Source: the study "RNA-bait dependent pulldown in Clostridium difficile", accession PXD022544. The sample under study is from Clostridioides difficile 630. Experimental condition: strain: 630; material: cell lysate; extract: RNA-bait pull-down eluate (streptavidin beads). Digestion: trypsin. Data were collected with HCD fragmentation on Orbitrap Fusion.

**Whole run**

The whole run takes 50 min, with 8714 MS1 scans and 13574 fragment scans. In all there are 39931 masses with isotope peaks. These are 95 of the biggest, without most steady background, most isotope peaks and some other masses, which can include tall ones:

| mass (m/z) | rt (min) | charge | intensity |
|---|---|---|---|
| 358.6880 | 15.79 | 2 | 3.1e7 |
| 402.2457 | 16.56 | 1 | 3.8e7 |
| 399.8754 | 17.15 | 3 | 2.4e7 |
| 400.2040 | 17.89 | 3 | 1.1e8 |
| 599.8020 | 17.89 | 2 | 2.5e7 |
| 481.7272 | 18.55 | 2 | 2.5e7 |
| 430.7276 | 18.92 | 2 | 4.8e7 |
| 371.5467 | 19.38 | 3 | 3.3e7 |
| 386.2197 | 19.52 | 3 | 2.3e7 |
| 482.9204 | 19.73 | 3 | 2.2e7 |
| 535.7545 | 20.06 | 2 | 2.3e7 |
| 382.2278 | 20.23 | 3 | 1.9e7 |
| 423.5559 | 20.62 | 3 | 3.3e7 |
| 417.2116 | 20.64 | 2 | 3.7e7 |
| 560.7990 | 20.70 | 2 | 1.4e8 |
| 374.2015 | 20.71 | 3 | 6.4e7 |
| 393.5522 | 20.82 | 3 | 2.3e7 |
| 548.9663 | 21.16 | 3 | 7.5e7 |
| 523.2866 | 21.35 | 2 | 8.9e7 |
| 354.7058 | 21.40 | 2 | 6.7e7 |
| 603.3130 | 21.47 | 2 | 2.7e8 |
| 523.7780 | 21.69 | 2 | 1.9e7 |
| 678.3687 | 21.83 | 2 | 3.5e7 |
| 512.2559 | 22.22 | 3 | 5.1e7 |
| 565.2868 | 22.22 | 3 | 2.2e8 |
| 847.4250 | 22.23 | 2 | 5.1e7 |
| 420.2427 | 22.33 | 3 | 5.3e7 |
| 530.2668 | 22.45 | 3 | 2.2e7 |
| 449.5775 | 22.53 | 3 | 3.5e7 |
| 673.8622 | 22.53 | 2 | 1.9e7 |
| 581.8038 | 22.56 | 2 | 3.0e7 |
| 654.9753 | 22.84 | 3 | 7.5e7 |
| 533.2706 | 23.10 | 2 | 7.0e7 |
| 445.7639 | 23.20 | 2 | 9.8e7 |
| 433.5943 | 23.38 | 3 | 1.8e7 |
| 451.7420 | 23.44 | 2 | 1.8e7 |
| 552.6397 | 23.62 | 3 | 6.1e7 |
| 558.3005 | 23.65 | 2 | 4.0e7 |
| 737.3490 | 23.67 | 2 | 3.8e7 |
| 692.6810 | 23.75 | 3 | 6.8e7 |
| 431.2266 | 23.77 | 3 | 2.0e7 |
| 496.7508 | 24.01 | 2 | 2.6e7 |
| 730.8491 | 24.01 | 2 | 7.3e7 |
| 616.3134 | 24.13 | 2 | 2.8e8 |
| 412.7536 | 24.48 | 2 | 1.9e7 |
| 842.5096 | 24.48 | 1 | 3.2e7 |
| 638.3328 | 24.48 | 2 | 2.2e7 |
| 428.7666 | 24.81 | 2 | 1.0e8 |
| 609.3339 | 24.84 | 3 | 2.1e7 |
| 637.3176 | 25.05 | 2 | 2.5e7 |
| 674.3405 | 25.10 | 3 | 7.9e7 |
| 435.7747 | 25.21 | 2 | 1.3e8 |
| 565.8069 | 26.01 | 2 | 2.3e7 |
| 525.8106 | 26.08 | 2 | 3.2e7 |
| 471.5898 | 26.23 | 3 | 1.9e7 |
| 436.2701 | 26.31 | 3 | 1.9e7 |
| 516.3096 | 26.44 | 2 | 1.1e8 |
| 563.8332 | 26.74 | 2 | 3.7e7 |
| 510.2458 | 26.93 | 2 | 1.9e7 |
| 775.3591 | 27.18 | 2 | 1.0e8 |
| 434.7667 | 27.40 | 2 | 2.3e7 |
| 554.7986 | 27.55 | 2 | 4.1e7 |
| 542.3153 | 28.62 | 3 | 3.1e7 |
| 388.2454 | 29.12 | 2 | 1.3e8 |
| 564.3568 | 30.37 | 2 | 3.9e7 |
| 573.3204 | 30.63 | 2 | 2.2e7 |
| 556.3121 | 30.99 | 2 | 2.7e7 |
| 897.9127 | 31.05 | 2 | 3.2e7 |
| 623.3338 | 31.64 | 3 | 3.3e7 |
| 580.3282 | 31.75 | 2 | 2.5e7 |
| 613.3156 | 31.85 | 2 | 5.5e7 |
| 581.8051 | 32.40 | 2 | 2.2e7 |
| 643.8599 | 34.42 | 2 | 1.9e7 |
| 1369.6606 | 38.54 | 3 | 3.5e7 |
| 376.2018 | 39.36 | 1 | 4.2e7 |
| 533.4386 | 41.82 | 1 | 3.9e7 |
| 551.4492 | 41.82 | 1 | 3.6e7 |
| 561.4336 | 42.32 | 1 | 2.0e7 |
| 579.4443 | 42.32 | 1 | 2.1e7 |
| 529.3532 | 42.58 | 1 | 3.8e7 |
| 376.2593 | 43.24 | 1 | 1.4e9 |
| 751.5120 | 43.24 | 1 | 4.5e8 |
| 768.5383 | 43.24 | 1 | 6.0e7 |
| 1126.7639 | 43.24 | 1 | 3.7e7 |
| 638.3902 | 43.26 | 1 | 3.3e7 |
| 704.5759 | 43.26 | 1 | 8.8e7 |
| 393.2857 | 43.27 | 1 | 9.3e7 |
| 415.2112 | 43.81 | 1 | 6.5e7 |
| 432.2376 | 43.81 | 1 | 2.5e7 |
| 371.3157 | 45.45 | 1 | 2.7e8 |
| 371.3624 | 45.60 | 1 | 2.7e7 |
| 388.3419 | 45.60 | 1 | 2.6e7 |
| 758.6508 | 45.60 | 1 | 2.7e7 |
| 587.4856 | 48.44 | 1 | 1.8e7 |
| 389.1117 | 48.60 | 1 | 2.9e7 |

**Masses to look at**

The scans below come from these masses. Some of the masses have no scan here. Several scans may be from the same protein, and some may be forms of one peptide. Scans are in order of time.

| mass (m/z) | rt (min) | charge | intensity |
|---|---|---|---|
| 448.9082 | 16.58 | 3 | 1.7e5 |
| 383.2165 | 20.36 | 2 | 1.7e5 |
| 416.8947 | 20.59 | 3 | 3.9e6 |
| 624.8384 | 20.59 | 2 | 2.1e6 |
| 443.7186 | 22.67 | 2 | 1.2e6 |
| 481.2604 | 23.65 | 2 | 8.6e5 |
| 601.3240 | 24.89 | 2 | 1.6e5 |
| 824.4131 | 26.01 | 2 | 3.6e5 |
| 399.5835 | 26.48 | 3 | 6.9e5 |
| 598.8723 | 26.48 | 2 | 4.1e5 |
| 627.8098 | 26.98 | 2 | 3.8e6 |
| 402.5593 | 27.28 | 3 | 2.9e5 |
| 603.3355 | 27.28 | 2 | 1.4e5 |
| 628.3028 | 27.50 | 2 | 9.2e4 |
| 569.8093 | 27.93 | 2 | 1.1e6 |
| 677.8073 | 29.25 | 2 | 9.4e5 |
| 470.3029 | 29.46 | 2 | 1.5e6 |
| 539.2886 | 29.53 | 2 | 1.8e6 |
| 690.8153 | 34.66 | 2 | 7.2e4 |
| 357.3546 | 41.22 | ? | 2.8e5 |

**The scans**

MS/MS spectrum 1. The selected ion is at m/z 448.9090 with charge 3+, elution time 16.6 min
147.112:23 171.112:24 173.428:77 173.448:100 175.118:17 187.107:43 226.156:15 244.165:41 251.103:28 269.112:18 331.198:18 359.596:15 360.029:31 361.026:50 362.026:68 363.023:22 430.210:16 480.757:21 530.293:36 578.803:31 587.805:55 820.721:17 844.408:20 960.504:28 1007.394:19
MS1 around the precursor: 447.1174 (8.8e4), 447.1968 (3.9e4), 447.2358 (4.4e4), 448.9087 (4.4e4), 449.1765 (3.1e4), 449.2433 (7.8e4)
What each peak is: 587.805 y_10 2+, 244.165 y_2, 530.293 y_9 2+, 578.803 y_10-H2O 2+, 960.504 y_8, 171.112 b_2, 147.112 y_1, 480.757 y_8 2+, 331.198 y_3, 226.156 y_2-H2O
Leading candidate: GIDVSKREESPK
Posterior probability: 0.99
Other contenders: nothing close
Protein: CGNR zinc finger domain-containing protein (CD630_08460, Q18A47)

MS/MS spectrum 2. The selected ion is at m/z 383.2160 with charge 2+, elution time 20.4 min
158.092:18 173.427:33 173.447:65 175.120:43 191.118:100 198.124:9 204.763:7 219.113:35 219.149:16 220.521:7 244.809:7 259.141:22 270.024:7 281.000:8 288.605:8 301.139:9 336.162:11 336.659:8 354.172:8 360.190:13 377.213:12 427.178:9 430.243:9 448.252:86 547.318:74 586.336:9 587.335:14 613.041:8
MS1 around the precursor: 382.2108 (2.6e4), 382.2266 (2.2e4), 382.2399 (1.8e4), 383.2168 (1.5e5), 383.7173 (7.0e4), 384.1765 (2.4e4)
What each peak is: 191.118 a_2, 448.252 y_4, 547.318 y_5, 175.120 y_1, 219.113 b_2, 259.141 y_2-NH3, 158.092 y_1-NH3, 360.190 y_3-NH3, 377.213 y_3, 430.243 y_4-H2O
Leading candidate: AFVATTR
Posterior probability: 0.80
Other contenders: something else (0.20)
Protein: 33 kDa chaperonin (hslO, Q17ZW5), if the peptide is right

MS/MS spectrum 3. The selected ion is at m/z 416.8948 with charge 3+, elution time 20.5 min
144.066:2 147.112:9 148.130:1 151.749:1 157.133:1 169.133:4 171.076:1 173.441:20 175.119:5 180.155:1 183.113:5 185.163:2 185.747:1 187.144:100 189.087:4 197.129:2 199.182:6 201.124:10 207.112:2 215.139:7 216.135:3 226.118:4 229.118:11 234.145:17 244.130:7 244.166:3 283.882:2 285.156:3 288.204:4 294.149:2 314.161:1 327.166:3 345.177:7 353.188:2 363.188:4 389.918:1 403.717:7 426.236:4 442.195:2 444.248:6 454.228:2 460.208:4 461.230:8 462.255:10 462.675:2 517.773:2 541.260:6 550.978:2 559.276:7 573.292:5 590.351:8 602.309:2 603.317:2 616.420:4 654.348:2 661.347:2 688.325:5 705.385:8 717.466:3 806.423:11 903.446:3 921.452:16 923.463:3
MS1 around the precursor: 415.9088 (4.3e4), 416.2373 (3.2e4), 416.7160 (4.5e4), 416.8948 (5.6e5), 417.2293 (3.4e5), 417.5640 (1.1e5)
What each peak is: 187.144 a_2, 234.145 y_2, 921.452 y_8, 229.118 int ID, 806.423 y_7, 201.124 int ID-CO, 462.255 y_4, 147.112 y_1, 461.230 y_8 2+, 705.385 y_6, 590.351 y_5, 215.139 b_2, 345.177 y_3-H2O, 403.717 y_7 2+, 244.130 int DK, 444.248 y_4-H2O, 363.188 y_3, 216.135 y_2-H2O, 903.446 y_8-H2O, 197.129 b_2-H2O, 517.773 y_9 2+
Leading candidate: TIIDTDKVESK
Posterior probability: 0.99
Other contenders: nothing close
Protein: asparaginase (ansB, Q182K2)

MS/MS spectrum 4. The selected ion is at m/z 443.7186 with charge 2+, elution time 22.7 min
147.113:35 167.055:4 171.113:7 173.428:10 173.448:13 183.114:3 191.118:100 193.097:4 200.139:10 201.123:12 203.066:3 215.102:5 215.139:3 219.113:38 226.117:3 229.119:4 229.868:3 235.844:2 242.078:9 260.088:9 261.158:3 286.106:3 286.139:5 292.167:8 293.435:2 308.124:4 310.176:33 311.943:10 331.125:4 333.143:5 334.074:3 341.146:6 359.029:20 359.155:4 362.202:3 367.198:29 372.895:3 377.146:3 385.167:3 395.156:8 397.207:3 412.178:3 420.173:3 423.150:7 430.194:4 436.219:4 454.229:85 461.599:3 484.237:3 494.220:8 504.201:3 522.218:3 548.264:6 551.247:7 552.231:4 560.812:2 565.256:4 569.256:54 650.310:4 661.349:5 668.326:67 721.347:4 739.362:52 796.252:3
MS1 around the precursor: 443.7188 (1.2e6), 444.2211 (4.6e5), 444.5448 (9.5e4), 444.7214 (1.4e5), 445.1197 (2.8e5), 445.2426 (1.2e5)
What each peak is: 191.118 a_2, 454.229 y_4, 668.326 y_6, 569.256 y_5, 739.362 y_7, 219.113 b_2, 147.113 y_1, 310.176 y_2, 367.198 y_3, 260.088 int DSG, 242.078 int DSG-H2O, 292.167 y_2-H2O, 171.113 int AV, 423.150 int DSGY, 551.247 y_5-H2O, 215.102 int VD, 286.139 int AVD, 650.310 y_6-H2O, 552.231 y_5-NH3, 436.219 y_4-H2O, 308.124 int SGY, 359.155 int VDSG, 721.347 y_7-H2O, 203.066 int DS
Leading candidate: FAVDSGYK
Posterior probability: 0.99
Other contenders: nothing close
Protein: asparaginase (ansB, Q182K2)

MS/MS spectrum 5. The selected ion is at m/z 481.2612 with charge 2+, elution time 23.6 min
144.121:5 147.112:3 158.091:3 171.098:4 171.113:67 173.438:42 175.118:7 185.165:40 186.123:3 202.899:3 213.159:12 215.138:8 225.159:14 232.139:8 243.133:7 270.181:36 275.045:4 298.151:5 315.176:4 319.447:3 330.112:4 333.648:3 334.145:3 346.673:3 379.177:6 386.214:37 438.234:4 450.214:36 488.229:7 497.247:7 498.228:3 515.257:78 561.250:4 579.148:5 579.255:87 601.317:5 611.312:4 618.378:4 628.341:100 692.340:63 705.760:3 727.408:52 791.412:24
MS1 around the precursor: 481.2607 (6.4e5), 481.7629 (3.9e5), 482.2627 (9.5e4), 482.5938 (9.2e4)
What each peak is: 628.341 y_6-CH4SO, 579.255 y_5, 515.257 y_5-CH4SO, 171.113 b_2, 692.340 y_6, 727.408 y_7-CH4SO, 185.165 int IV-CO, 386.214 y_4-CH4SO, 270.181 b_3, 450.214 y_4, 791.412 y_7, 213.159 int IV, 215.138 int IE-CO, 232.139 y_2, 243.133 int IE, 175.118 y_1, 379.177 y_3, 561.250 y_5-H2O, 315.176 y_3-CH4SO, 346.673 y_6 2+, 158.091 y_1-NH3
Leading candidate: GIVIEAM[Oxidation]GR
Posterior probability: 0.99
Other contenders: nothing close
Protein: asparaginase (ansB, Q182K2)

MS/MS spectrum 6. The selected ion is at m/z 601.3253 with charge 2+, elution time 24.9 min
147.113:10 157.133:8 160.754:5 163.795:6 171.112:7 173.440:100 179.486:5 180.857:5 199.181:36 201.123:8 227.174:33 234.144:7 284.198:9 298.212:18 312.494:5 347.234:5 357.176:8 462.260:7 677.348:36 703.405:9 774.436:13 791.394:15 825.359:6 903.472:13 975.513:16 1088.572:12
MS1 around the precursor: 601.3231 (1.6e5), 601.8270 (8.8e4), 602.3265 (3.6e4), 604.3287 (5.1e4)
What each peak is: 774.436 y_7, 903.472 y_8, 1088.572 y_10, 147.113 y_1, 703.405 y_6, 357.176 int LQD, 234.144 y_2, 462.260 y_4, 171.112 b_2, 347.234 y_3
Leading candidate: IGQEALQDISK
Posterior probability: 0.99
Other contenders: nothing close
Protein: CGNR zinc finger domain-containing protein (CD630_08460, Q18A47)

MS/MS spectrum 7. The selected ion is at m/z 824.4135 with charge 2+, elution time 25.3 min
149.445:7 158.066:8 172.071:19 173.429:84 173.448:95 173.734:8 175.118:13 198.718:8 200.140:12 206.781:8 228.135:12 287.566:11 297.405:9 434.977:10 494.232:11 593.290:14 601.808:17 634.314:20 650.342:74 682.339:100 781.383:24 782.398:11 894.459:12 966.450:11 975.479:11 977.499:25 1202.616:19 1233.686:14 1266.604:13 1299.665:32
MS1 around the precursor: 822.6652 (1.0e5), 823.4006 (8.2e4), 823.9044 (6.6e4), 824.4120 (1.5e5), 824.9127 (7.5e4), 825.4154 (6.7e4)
What each peak is: 682.339 y_12 2+, 1299.665 y_12-CH4SO, 977.499 y_9-CH4SO, 781.383 y_7, 172.071 b_2, 1202.616 y_11-CH4SO, 175.118 y_1, 1266.604 y_11, 894.459 y_8
Leading candidate: GNIPPQM[Oxidation]LSGVEYAR
Posterior probability: 0.90
Other contenders: nothing close
Protein: asparaginase (ansB, Q182K2)

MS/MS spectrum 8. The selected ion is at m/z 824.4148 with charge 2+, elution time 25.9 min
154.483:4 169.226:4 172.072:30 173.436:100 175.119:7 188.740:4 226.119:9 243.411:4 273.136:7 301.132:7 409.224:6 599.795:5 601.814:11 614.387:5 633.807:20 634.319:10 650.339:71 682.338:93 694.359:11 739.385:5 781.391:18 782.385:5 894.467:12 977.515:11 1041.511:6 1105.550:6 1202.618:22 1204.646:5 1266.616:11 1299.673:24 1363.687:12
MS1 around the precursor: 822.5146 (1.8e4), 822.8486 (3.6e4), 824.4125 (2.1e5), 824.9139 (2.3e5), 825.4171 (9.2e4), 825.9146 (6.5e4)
The same precursor as scan 7. Recurring here: that scan's b_2, y_1, y_7, y_8, y_11 and y_12 2+.
What each peak is: 682.338 y_12 2+, 650.339 y_12-CH4SO 2+, 172.072 b_2, 1299.673 y_12-CH4SO, 1202.618 y_11-CH4SO, 633.807 y_11 2+, 781.391 y_7, 894.467 y_8, 1363.687 y_12, 601.814 y_11-CH4SO 2+, 1266.616 y_11, 694.359 y_6, 226.119 int PQ, 175.119 y_1, 1041.511 y_9, 409.224 y_3
Leading candidate: GNIPPQM[Oxidation]LSGVEYAR
Posterior probability: 0.99
Other contenders: nothing close
Protein: asparaginase (ansB, Q182K2)

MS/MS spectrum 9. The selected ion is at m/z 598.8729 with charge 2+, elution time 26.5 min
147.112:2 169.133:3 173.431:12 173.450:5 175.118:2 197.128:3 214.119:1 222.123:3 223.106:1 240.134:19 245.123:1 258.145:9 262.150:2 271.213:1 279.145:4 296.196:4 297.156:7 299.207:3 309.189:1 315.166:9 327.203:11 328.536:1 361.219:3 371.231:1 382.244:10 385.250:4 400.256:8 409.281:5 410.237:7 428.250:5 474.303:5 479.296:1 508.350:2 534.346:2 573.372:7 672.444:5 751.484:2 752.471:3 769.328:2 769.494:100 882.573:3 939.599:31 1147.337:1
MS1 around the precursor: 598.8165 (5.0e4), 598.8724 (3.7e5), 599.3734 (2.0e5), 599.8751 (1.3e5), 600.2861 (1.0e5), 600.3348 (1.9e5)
What each peak is: 769.494 y_7, 939.599 y_9, 240.134 b_2-H2O, 315.166 b_3, 258.145 b_2, 400.256 a_4, 410.237 b_4-H2O, 573.372 y_5, 297.156 b_3-H2O, 474.303 y_4, 409.281 int LPVV, 428.250 b_4, 672.444 y_6, 296.196 int PVV, 385.250 y_7 2+, 882.573 y_8, 752.471 y_7-NH3, 299.207 int KGL, 361.219 y_3, 197.128 int PV, 169.133 int PV-CO, 175.118 y_1, 534.346 y_10 2+, 751.484 y_7-H2O, 508.350 int PVVIV, 262.150 y_2, 245.123 y_2-NH3
Leading candidate: EKGLPVVIVSR
Posterior probability: 0.99
Other contenders: nothing close
Protein: asparaginase (ansB, Q182K2)

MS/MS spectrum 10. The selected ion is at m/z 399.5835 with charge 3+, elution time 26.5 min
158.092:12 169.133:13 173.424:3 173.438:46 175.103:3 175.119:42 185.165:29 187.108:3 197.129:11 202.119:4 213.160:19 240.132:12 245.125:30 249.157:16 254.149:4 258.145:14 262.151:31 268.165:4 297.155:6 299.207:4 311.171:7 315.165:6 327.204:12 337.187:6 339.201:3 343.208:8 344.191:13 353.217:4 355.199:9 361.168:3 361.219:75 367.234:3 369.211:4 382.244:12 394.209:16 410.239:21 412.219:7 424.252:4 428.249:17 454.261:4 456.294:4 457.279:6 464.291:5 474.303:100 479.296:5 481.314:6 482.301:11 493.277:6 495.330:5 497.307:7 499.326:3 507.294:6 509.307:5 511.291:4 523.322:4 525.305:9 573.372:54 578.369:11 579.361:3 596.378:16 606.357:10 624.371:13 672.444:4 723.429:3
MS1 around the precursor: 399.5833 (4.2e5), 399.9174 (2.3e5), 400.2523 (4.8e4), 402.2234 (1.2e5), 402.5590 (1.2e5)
Same neutral mass as scan 9, at another charge and at about the same time. Recurring here: that scan's b_3, b_4, y_1, y_2, y_3, y_4, y_5 and y_6.
What each peak is: 474.303 y_4, 361.219 y_3, 573.372 y_5, 175.119 y_1, 262.151 y_2, 245.125 y_2-NH3, 185.165 int VI-CO, 410.239 b_4-H2O, 213.160 int VI, 428.249 b_4, 596.378 a_6, 258.145 b_2, 169.133 int PV-CO, 344.191 y_3-NH3, 624.371 b_6, 158.092 y_1-NH3, 240.132 b_2-H2O, 197.129 int PV, 606.357 b_6-H2O, 525.305 b_5, 343.208 y_3-H2O, 497.307 a_5, 315.165 b_3, 507.294 b_5-H2O, 297.155 b_3-H2O, 457.279 y_4-NH3, 268.165 int GLP, 254.149 b_5-H2O 2+, 299.207 int KGL, 456.294 y_4-H2O, 672.444 y_6, 353.217 b_7-H2O 2+, 187.108 int VS, 367.234 int GLPV
Leading candidate: EKGLPVVIVSR
Posterior probability: 0.99
Other contenders: nothing close
Protein: asparaginase (ansB, Q182K2)

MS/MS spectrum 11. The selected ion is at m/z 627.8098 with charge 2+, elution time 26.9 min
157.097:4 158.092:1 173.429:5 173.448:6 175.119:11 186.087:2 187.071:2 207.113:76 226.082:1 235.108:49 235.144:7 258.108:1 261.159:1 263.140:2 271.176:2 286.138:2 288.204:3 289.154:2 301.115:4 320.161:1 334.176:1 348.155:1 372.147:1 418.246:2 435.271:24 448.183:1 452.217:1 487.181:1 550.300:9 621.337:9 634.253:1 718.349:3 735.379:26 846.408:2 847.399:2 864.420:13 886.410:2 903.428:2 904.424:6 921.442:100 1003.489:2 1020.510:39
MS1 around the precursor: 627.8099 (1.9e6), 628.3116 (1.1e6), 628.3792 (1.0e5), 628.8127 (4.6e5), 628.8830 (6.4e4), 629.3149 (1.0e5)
What each peak is: 921.442 y_8, 207.113 a_2, 235.108 b_2, 1020.510 y_9, 735.379 y_6, 435.271 y_3, 864.420 y_7, 175.119 y_1, 621.337 y_5, 550.300 y_4, 235.144 int YV-CO, 904.424 y_8-NH3, 301.115 int GEN, 157.097 int VG, 288.204 y_2, 718.349 y_6-NH3, 187.071 int GE, 903.428 y_8-H2O, 1003.489 y_9-NH3, 418.246 y_3-NH3, 263.140 int YV, 271.176 y_2-NH3, 286.138 int VGE, 847.399 y_7-NH3, 186.087 int NA, 846.408 y_7-H2O, 334.176 b_3, 261.159 int FI, 448.183 int NADF, 320.161 int YVG, 158.092 y_1-NH3, 452.217 y_8-H2O 2+
Leading candidate: AYVGENADFIR
Posterior probability: 0.99
Other contenders: nothing close
Protein: asparaginase (ansB, Q182K2)

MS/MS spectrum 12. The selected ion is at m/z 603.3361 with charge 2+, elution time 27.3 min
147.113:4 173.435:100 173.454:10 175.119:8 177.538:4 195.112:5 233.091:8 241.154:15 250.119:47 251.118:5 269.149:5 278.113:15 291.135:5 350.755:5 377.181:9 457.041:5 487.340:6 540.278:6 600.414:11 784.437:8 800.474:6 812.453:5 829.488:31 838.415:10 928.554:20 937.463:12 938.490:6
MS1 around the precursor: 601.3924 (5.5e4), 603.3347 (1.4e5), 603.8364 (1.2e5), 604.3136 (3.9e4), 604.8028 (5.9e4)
What each peak is: 250.119 a_2, 829.488 y_7, 928.554 y_8, 278.113 b_2, 600.414 y_5, 377.181 b_3, 487.340 y_4, 812.453 y_7-NH3, 147.113 y_1
Leading candidate: NYVNDLLARK
Posterior probability: 0.99
Other contenders: nothing close
Protein: asparaginase (ansB, Q182K2)

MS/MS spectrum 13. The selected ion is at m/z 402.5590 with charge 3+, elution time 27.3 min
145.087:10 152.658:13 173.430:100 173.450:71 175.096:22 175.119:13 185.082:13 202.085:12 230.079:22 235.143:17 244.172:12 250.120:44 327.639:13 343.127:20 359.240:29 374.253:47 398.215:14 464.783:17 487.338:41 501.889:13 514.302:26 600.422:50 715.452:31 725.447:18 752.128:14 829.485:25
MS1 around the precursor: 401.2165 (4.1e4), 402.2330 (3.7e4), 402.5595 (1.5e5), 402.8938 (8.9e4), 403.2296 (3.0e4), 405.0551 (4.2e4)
Same neutral mass as scan 12, at another charge and at about the same time. Recurring here: scan 12's y_4, y_5 and y_7.
What each peak is: 600.422 y_5, 374.253 y_3, 250.120 a_2, 487.338 y_4, 715.452 y_6, 829.485 y_7, 464.783 y_8 2+, 244.172 y_4 2+
Leading candidate: NYVNDLLARK
Posterior probability: 0.99
Other contenders: nothing close
Protein: asparaginase (ansB, Q182K2)

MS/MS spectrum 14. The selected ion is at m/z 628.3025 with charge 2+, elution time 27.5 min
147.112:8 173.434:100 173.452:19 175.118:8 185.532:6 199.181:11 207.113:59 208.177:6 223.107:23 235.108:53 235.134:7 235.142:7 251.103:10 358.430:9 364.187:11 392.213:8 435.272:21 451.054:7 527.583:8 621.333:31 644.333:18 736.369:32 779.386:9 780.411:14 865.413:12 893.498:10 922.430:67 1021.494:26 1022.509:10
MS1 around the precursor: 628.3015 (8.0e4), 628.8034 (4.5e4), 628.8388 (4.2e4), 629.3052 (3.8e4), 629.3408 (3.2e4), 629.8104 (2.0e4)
Compared with scan 11, the neutral mass is about 0.99 Da heavier. Recurring here: scan 11's b_2, y_1, y_3 and y_5. Shifted by that mass: that scan's y_6 to 736.369, y_7 to 865.413, y_8 to 922.430, y_9 to 1021.494.
What each peak is: 922.430 y_8, 207.113 a_2, 235.108 b_2, 736.369 y_6, 621.333 y_5, 1021.494 y_9, 435.272 y_3, 865.413 y_7, 175.118 y_1
Leading candidate: AYVGEN[Deamidated]ADFIR
Posterior probability: 0.99
Other contenders: nothing close
Protein: asparaginase (ansB, Q182K2)

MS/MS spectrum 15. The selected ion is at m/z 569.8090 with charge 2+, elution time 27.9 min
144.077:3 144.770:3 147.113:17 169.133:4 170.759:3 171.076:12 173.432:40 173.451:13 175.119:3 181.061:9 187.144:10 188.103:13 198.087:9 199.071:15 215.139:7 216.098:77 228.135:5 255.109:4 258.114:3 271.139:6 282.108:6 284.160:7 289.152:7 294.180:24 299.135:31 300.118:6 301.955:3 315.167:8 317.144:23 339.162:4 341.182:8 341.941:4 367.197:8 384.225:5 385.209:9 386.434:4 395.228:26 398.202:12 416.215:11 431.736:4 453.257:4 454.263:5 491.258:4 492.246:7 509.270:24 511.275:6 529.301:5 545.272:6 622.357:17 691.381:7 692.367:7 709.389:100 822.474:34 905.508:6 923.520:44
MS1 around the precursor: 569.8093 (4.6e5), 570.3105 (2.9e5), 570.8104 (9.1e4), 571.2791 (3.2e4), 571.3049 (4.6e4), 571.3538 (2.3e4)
What each peak is: 709.389 y_6, 216.098 b_2, 923.520 y_8, 822.474 y_7, 299.135 b_3-H2O, 395.228 y_3, 509.270 y_4, 294.180 y_2, 317.144 b_3, 147.113 y_1, 622.357 y_5, 199.071 b_2-NH3, 188.103 a_2, 416.215 int NTLS, 187.144 int TL-CO, 198.087 b_2-H2O, 315.167 int SLN, 691.381 y_6-H2O, 692.367 y_6-NH3, 289.152 a_3, 215.139 int TL, 492.246 y_4-NH3, 300.118 b_3-NH3, 905.508 y_8-H2O, 228.135 int LN, 453.257 y_8-H2O 2+, 491.258 y_4-H2O
Leading candidate: TNTLSLNTFK
Posterior probability: 0.99
Other contenders: nothing close
Protein: asparaginase (ansB, Q182K2)

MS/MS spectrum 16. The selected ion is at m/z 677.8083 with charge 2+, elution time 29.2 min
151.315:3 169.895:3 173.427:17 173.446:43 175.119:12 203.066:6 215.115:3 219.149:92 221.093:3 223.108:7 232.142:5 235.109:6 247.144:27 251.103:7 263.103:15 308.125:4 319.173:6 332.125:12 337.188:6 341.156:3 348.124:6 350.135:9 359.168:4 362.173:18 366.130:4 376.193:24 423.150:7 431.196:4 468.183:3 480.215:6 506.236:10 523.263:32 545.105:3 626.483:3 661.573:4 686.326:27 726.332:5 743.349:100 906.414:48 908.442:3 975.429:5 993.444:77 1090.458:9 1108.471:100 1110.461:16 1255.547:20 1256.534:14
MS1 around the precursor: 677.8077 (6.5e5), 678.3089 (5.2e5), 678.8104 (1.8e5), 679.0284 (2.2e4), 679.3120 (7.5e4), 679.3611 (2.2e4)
What each peak is: 1108.471 y_10, 743.349 y_7, 219.149 a_2, 993.444 y_9, 906.414 y_8, 523.263 y_5, 686.326 y_6, 247.144 b_2, 376.193 y_4, 1255.547 y_11, 362.173 b_3, 263.103 int FD, 332.125 int FDS-H2O, 175.119 y_1, 506.236 y_5-NH3, 350.135 int FDS, 1090.458 y_10-H2O, 223.108 int SY-CO, 251.103 int SY, 423.150 int DSYG, 203.066 int DS, 235.109 int FD-CO, 319.173 y_3, 975.429 y_9-H2O, 232.142 y_2, 359.168 y_4-NH3, 431.196 b_4-H2O, 308.125 int SYG, 366.130 int DSY, 221.093 int YG, 215.115 y_2-NH3
Leading candidate: VFDSYGYFGSGR
Posterior probability: 0.99
Other contenders: nothing close
Protein: asparaginase (ansB, Q182K2)

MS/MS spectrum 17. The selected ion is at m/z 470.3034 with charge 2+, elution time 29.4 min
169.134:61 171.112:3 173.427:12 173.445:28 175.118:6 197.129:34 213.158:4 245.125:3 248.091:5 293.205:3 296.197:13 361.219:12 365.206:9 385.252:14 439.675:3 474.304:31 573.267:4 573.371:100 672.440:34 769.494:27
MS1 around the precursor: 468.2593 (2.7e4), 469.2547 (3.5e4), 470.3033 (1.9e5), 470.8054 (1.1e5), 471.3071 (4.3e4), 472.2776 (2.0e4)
Compared with scan 10, the neutral mass is about 257.14 Da lighter. Shared peaks include scan 10's y_1, y_3, y_4, y_5 and y_6. Moved by the same mass: scan 10's b_4 to 171.112 (b_2 here).
What each peak is: 573.371 y_5, 169.134 int PV-CO, 197.129 int PV, 672.440 y_6, 474.304 y_4, 769.494 y_7, 385.252 y_7 2+, 296.197 int PVV, 361.219 y_3, 175.118 y_1, 213.158 int VI, 245.125 y_2-NH3, 171.112 b_2
Leading candidate: GLPVVIVSR
Posterior probability: 0.99
Other contenders: nothing close
Protein: asparaginase (ansB, Q182K2)

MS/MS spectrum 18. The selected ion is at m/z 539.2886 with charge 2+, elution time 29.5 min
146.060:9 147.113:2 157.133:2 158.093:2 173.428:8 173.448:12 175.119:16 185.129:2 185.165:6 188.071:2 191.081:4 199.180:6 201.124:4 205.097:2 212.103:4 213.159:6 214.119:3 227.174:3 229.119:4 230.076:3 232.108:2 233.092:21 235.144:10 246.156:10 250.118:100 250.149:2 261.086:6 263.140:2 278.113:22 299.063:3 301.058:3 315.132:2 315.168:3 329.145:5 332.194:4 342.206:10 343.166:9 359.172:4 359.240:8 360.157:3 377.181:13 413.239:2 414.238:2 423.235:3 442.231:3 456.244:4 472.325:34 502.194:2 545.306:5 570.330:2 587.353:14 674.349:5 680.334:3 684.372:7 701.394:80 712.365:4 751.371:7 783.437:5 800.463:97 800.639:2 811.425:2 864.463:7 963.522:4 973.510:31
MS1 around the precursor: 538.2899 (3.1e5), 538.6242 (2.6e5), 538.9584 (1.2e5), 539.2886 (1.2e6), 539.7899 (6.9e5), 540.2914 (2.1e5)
Against scan 13, this peptide measures about 128.09 Da lighter. Shifted by that mass: scan 13's y_3 to 246.156 (y_2 here), y_4 to 359.240 (y_3 here), y_5 to 472.325 (y_4 here), y_6 to 587.353 (y_5 here), y_7 to 701.394 (y_6 here).
What each peak is: 250.118 a_2, 800.463 y_7, 701.394 y_6, 472.325 y_4, 278.113 b_2, 175.119 y_1, 587.353 y_5, 377.181 b_3, 246.156 y_2, 235.144 int YV-CO, 359.240 y_3, 684.372 y_6-NH3, 199.180 int LL-CO, 261.086 b_2-NH3, 329.145 int VND, 783.437 y_7-NH3, 229.119 int DL, 963.522 y_8, 359.172 b_3-H2O, 456.244 int NDLL, 201.124 int DL-CO, 442.231 int VNDL, 360.157 b_3-NH3, 230.076 int ND, 227.174 int LL, 214.119 int VN, 185.129 int LA, 570.330 y_5-NH3, 157.133 int LA-CO, 158.093 y_1-NH3, 413.239 int DLLA, 263.140 int YV
Leading candidate: NYVNDLLAR
Posterior probability: 0.99
Other contenders: nothing close
Protein: asparaginase (ansB, Q182K2)

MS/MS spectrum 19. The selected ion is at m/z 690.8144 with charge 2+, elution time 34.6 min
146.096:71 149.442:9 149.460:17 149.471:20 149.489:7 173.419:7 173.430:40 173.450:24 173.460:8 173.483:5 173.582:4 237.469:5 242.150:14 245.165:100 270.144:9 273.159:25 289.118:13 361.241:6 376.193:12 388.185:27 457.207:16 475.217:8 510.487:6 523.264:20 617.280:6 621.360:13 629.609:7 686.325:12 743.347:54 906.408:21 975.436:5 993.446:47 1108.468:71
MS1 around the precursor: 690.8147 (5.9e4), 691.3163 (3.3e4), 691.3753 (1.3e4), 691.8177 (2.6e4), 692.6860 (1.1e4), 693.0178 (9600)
Compared with scan 16, this peptide measures about 26.01 Da heavier. Recurring here: that scan's y_4, y_5, y_6, y_7, y_8, y_9 and y_10. Shifted by that mass: that scan's b_2 to 273.159, b_3 to 388.185.
What each peak is: 245.165 a_2, 1108.468 y_10, 743.347 y_7, 993.446 y_9, 388.185 b_3, 273.159 b_2, 906.408 y_8, 523.264 y_5, 457.207 b_4-H2O, 686.325 y_6, 376.193 y_4, 475.217 b_4, 975.436 y_9-H2O
Leading candidate: [Delta:H(2)C(2)]-VFDSYGYFGSGR
Posterior probability: 0.85
Other contenders: something else (0.15)
Protein: asparaginase (ansB, Q182K2)

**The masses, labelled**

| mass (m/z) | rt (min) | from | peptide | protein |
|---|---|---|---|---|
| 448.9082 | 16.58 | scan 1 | GIDVSKREESPK | CGNR zinc finger domain-containing protein (Q18A47) |
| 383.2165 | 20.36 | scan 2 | AFVATTR (uncertain) | hslO, if the peptide is right |
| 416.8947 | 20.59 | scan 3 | TIIDTDKVESK | ansB |
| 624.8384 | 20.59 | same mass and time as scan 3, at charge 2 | TIIDTDKVESK | ansB |
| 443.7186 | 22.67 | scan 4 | FAVDSGYK | ansB |
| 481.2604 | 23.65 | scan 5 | GIVIEAM[Oxidation]GR | ansB |
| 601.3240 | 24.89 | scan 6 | IGQEALQDISK | CGNR zinc finger domain-containing protein (Q18A47) |
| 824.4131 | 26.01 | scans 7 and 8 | GNIPPQM[Oxidation]LSGVEYAR | ansB |
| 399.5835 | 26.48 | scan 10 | EKGLPVVIVSR | ansB |
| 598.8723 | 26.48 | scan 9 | EKGLPVVIVSR | ansB |
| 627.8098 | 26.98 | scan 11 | AYVGENADFIR | ansB |
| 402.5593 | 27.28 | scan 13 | NYVNDLLARK | ansB |
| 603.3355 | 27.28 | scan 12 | NYVNDLLARK | ansB |
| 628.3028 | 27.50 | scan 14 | AYVGEN[Deamidated]ADFIR | ansB |
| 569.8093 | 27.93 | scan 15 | TNTLSLNTFK | ansB |
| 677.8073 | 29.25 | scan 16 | VFDSYGYFGSGR | ansB |
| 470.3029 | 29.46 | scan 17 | GLPVVIVSR | ansB |
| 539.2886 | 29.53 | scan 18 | NYVNDLLAR | ansB |
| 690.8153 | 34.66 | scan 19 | [Delta:H(2)C(2)]-VFDSYGYFGSGR | ansB |
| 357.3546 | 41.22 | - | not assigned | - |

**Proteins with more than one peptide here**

- Scans 1 and 6: 2 peptides of CGNR zinc finger domain-containing protein (CD630_08460, Q18A47). These scans cover residues 63-73 and 152-163 of its 306 residues.
- Scans 3, 4, 5, 7, 8, 9, 10, 11, 12, 13, 14, 15, 16, 17, 18 and 19: 11 peptides of asparaginase (ansB, Q182K2). These scans cover residues 72-81, 166-175, 200-210, 216-269 and 275-286 of its 331 residues.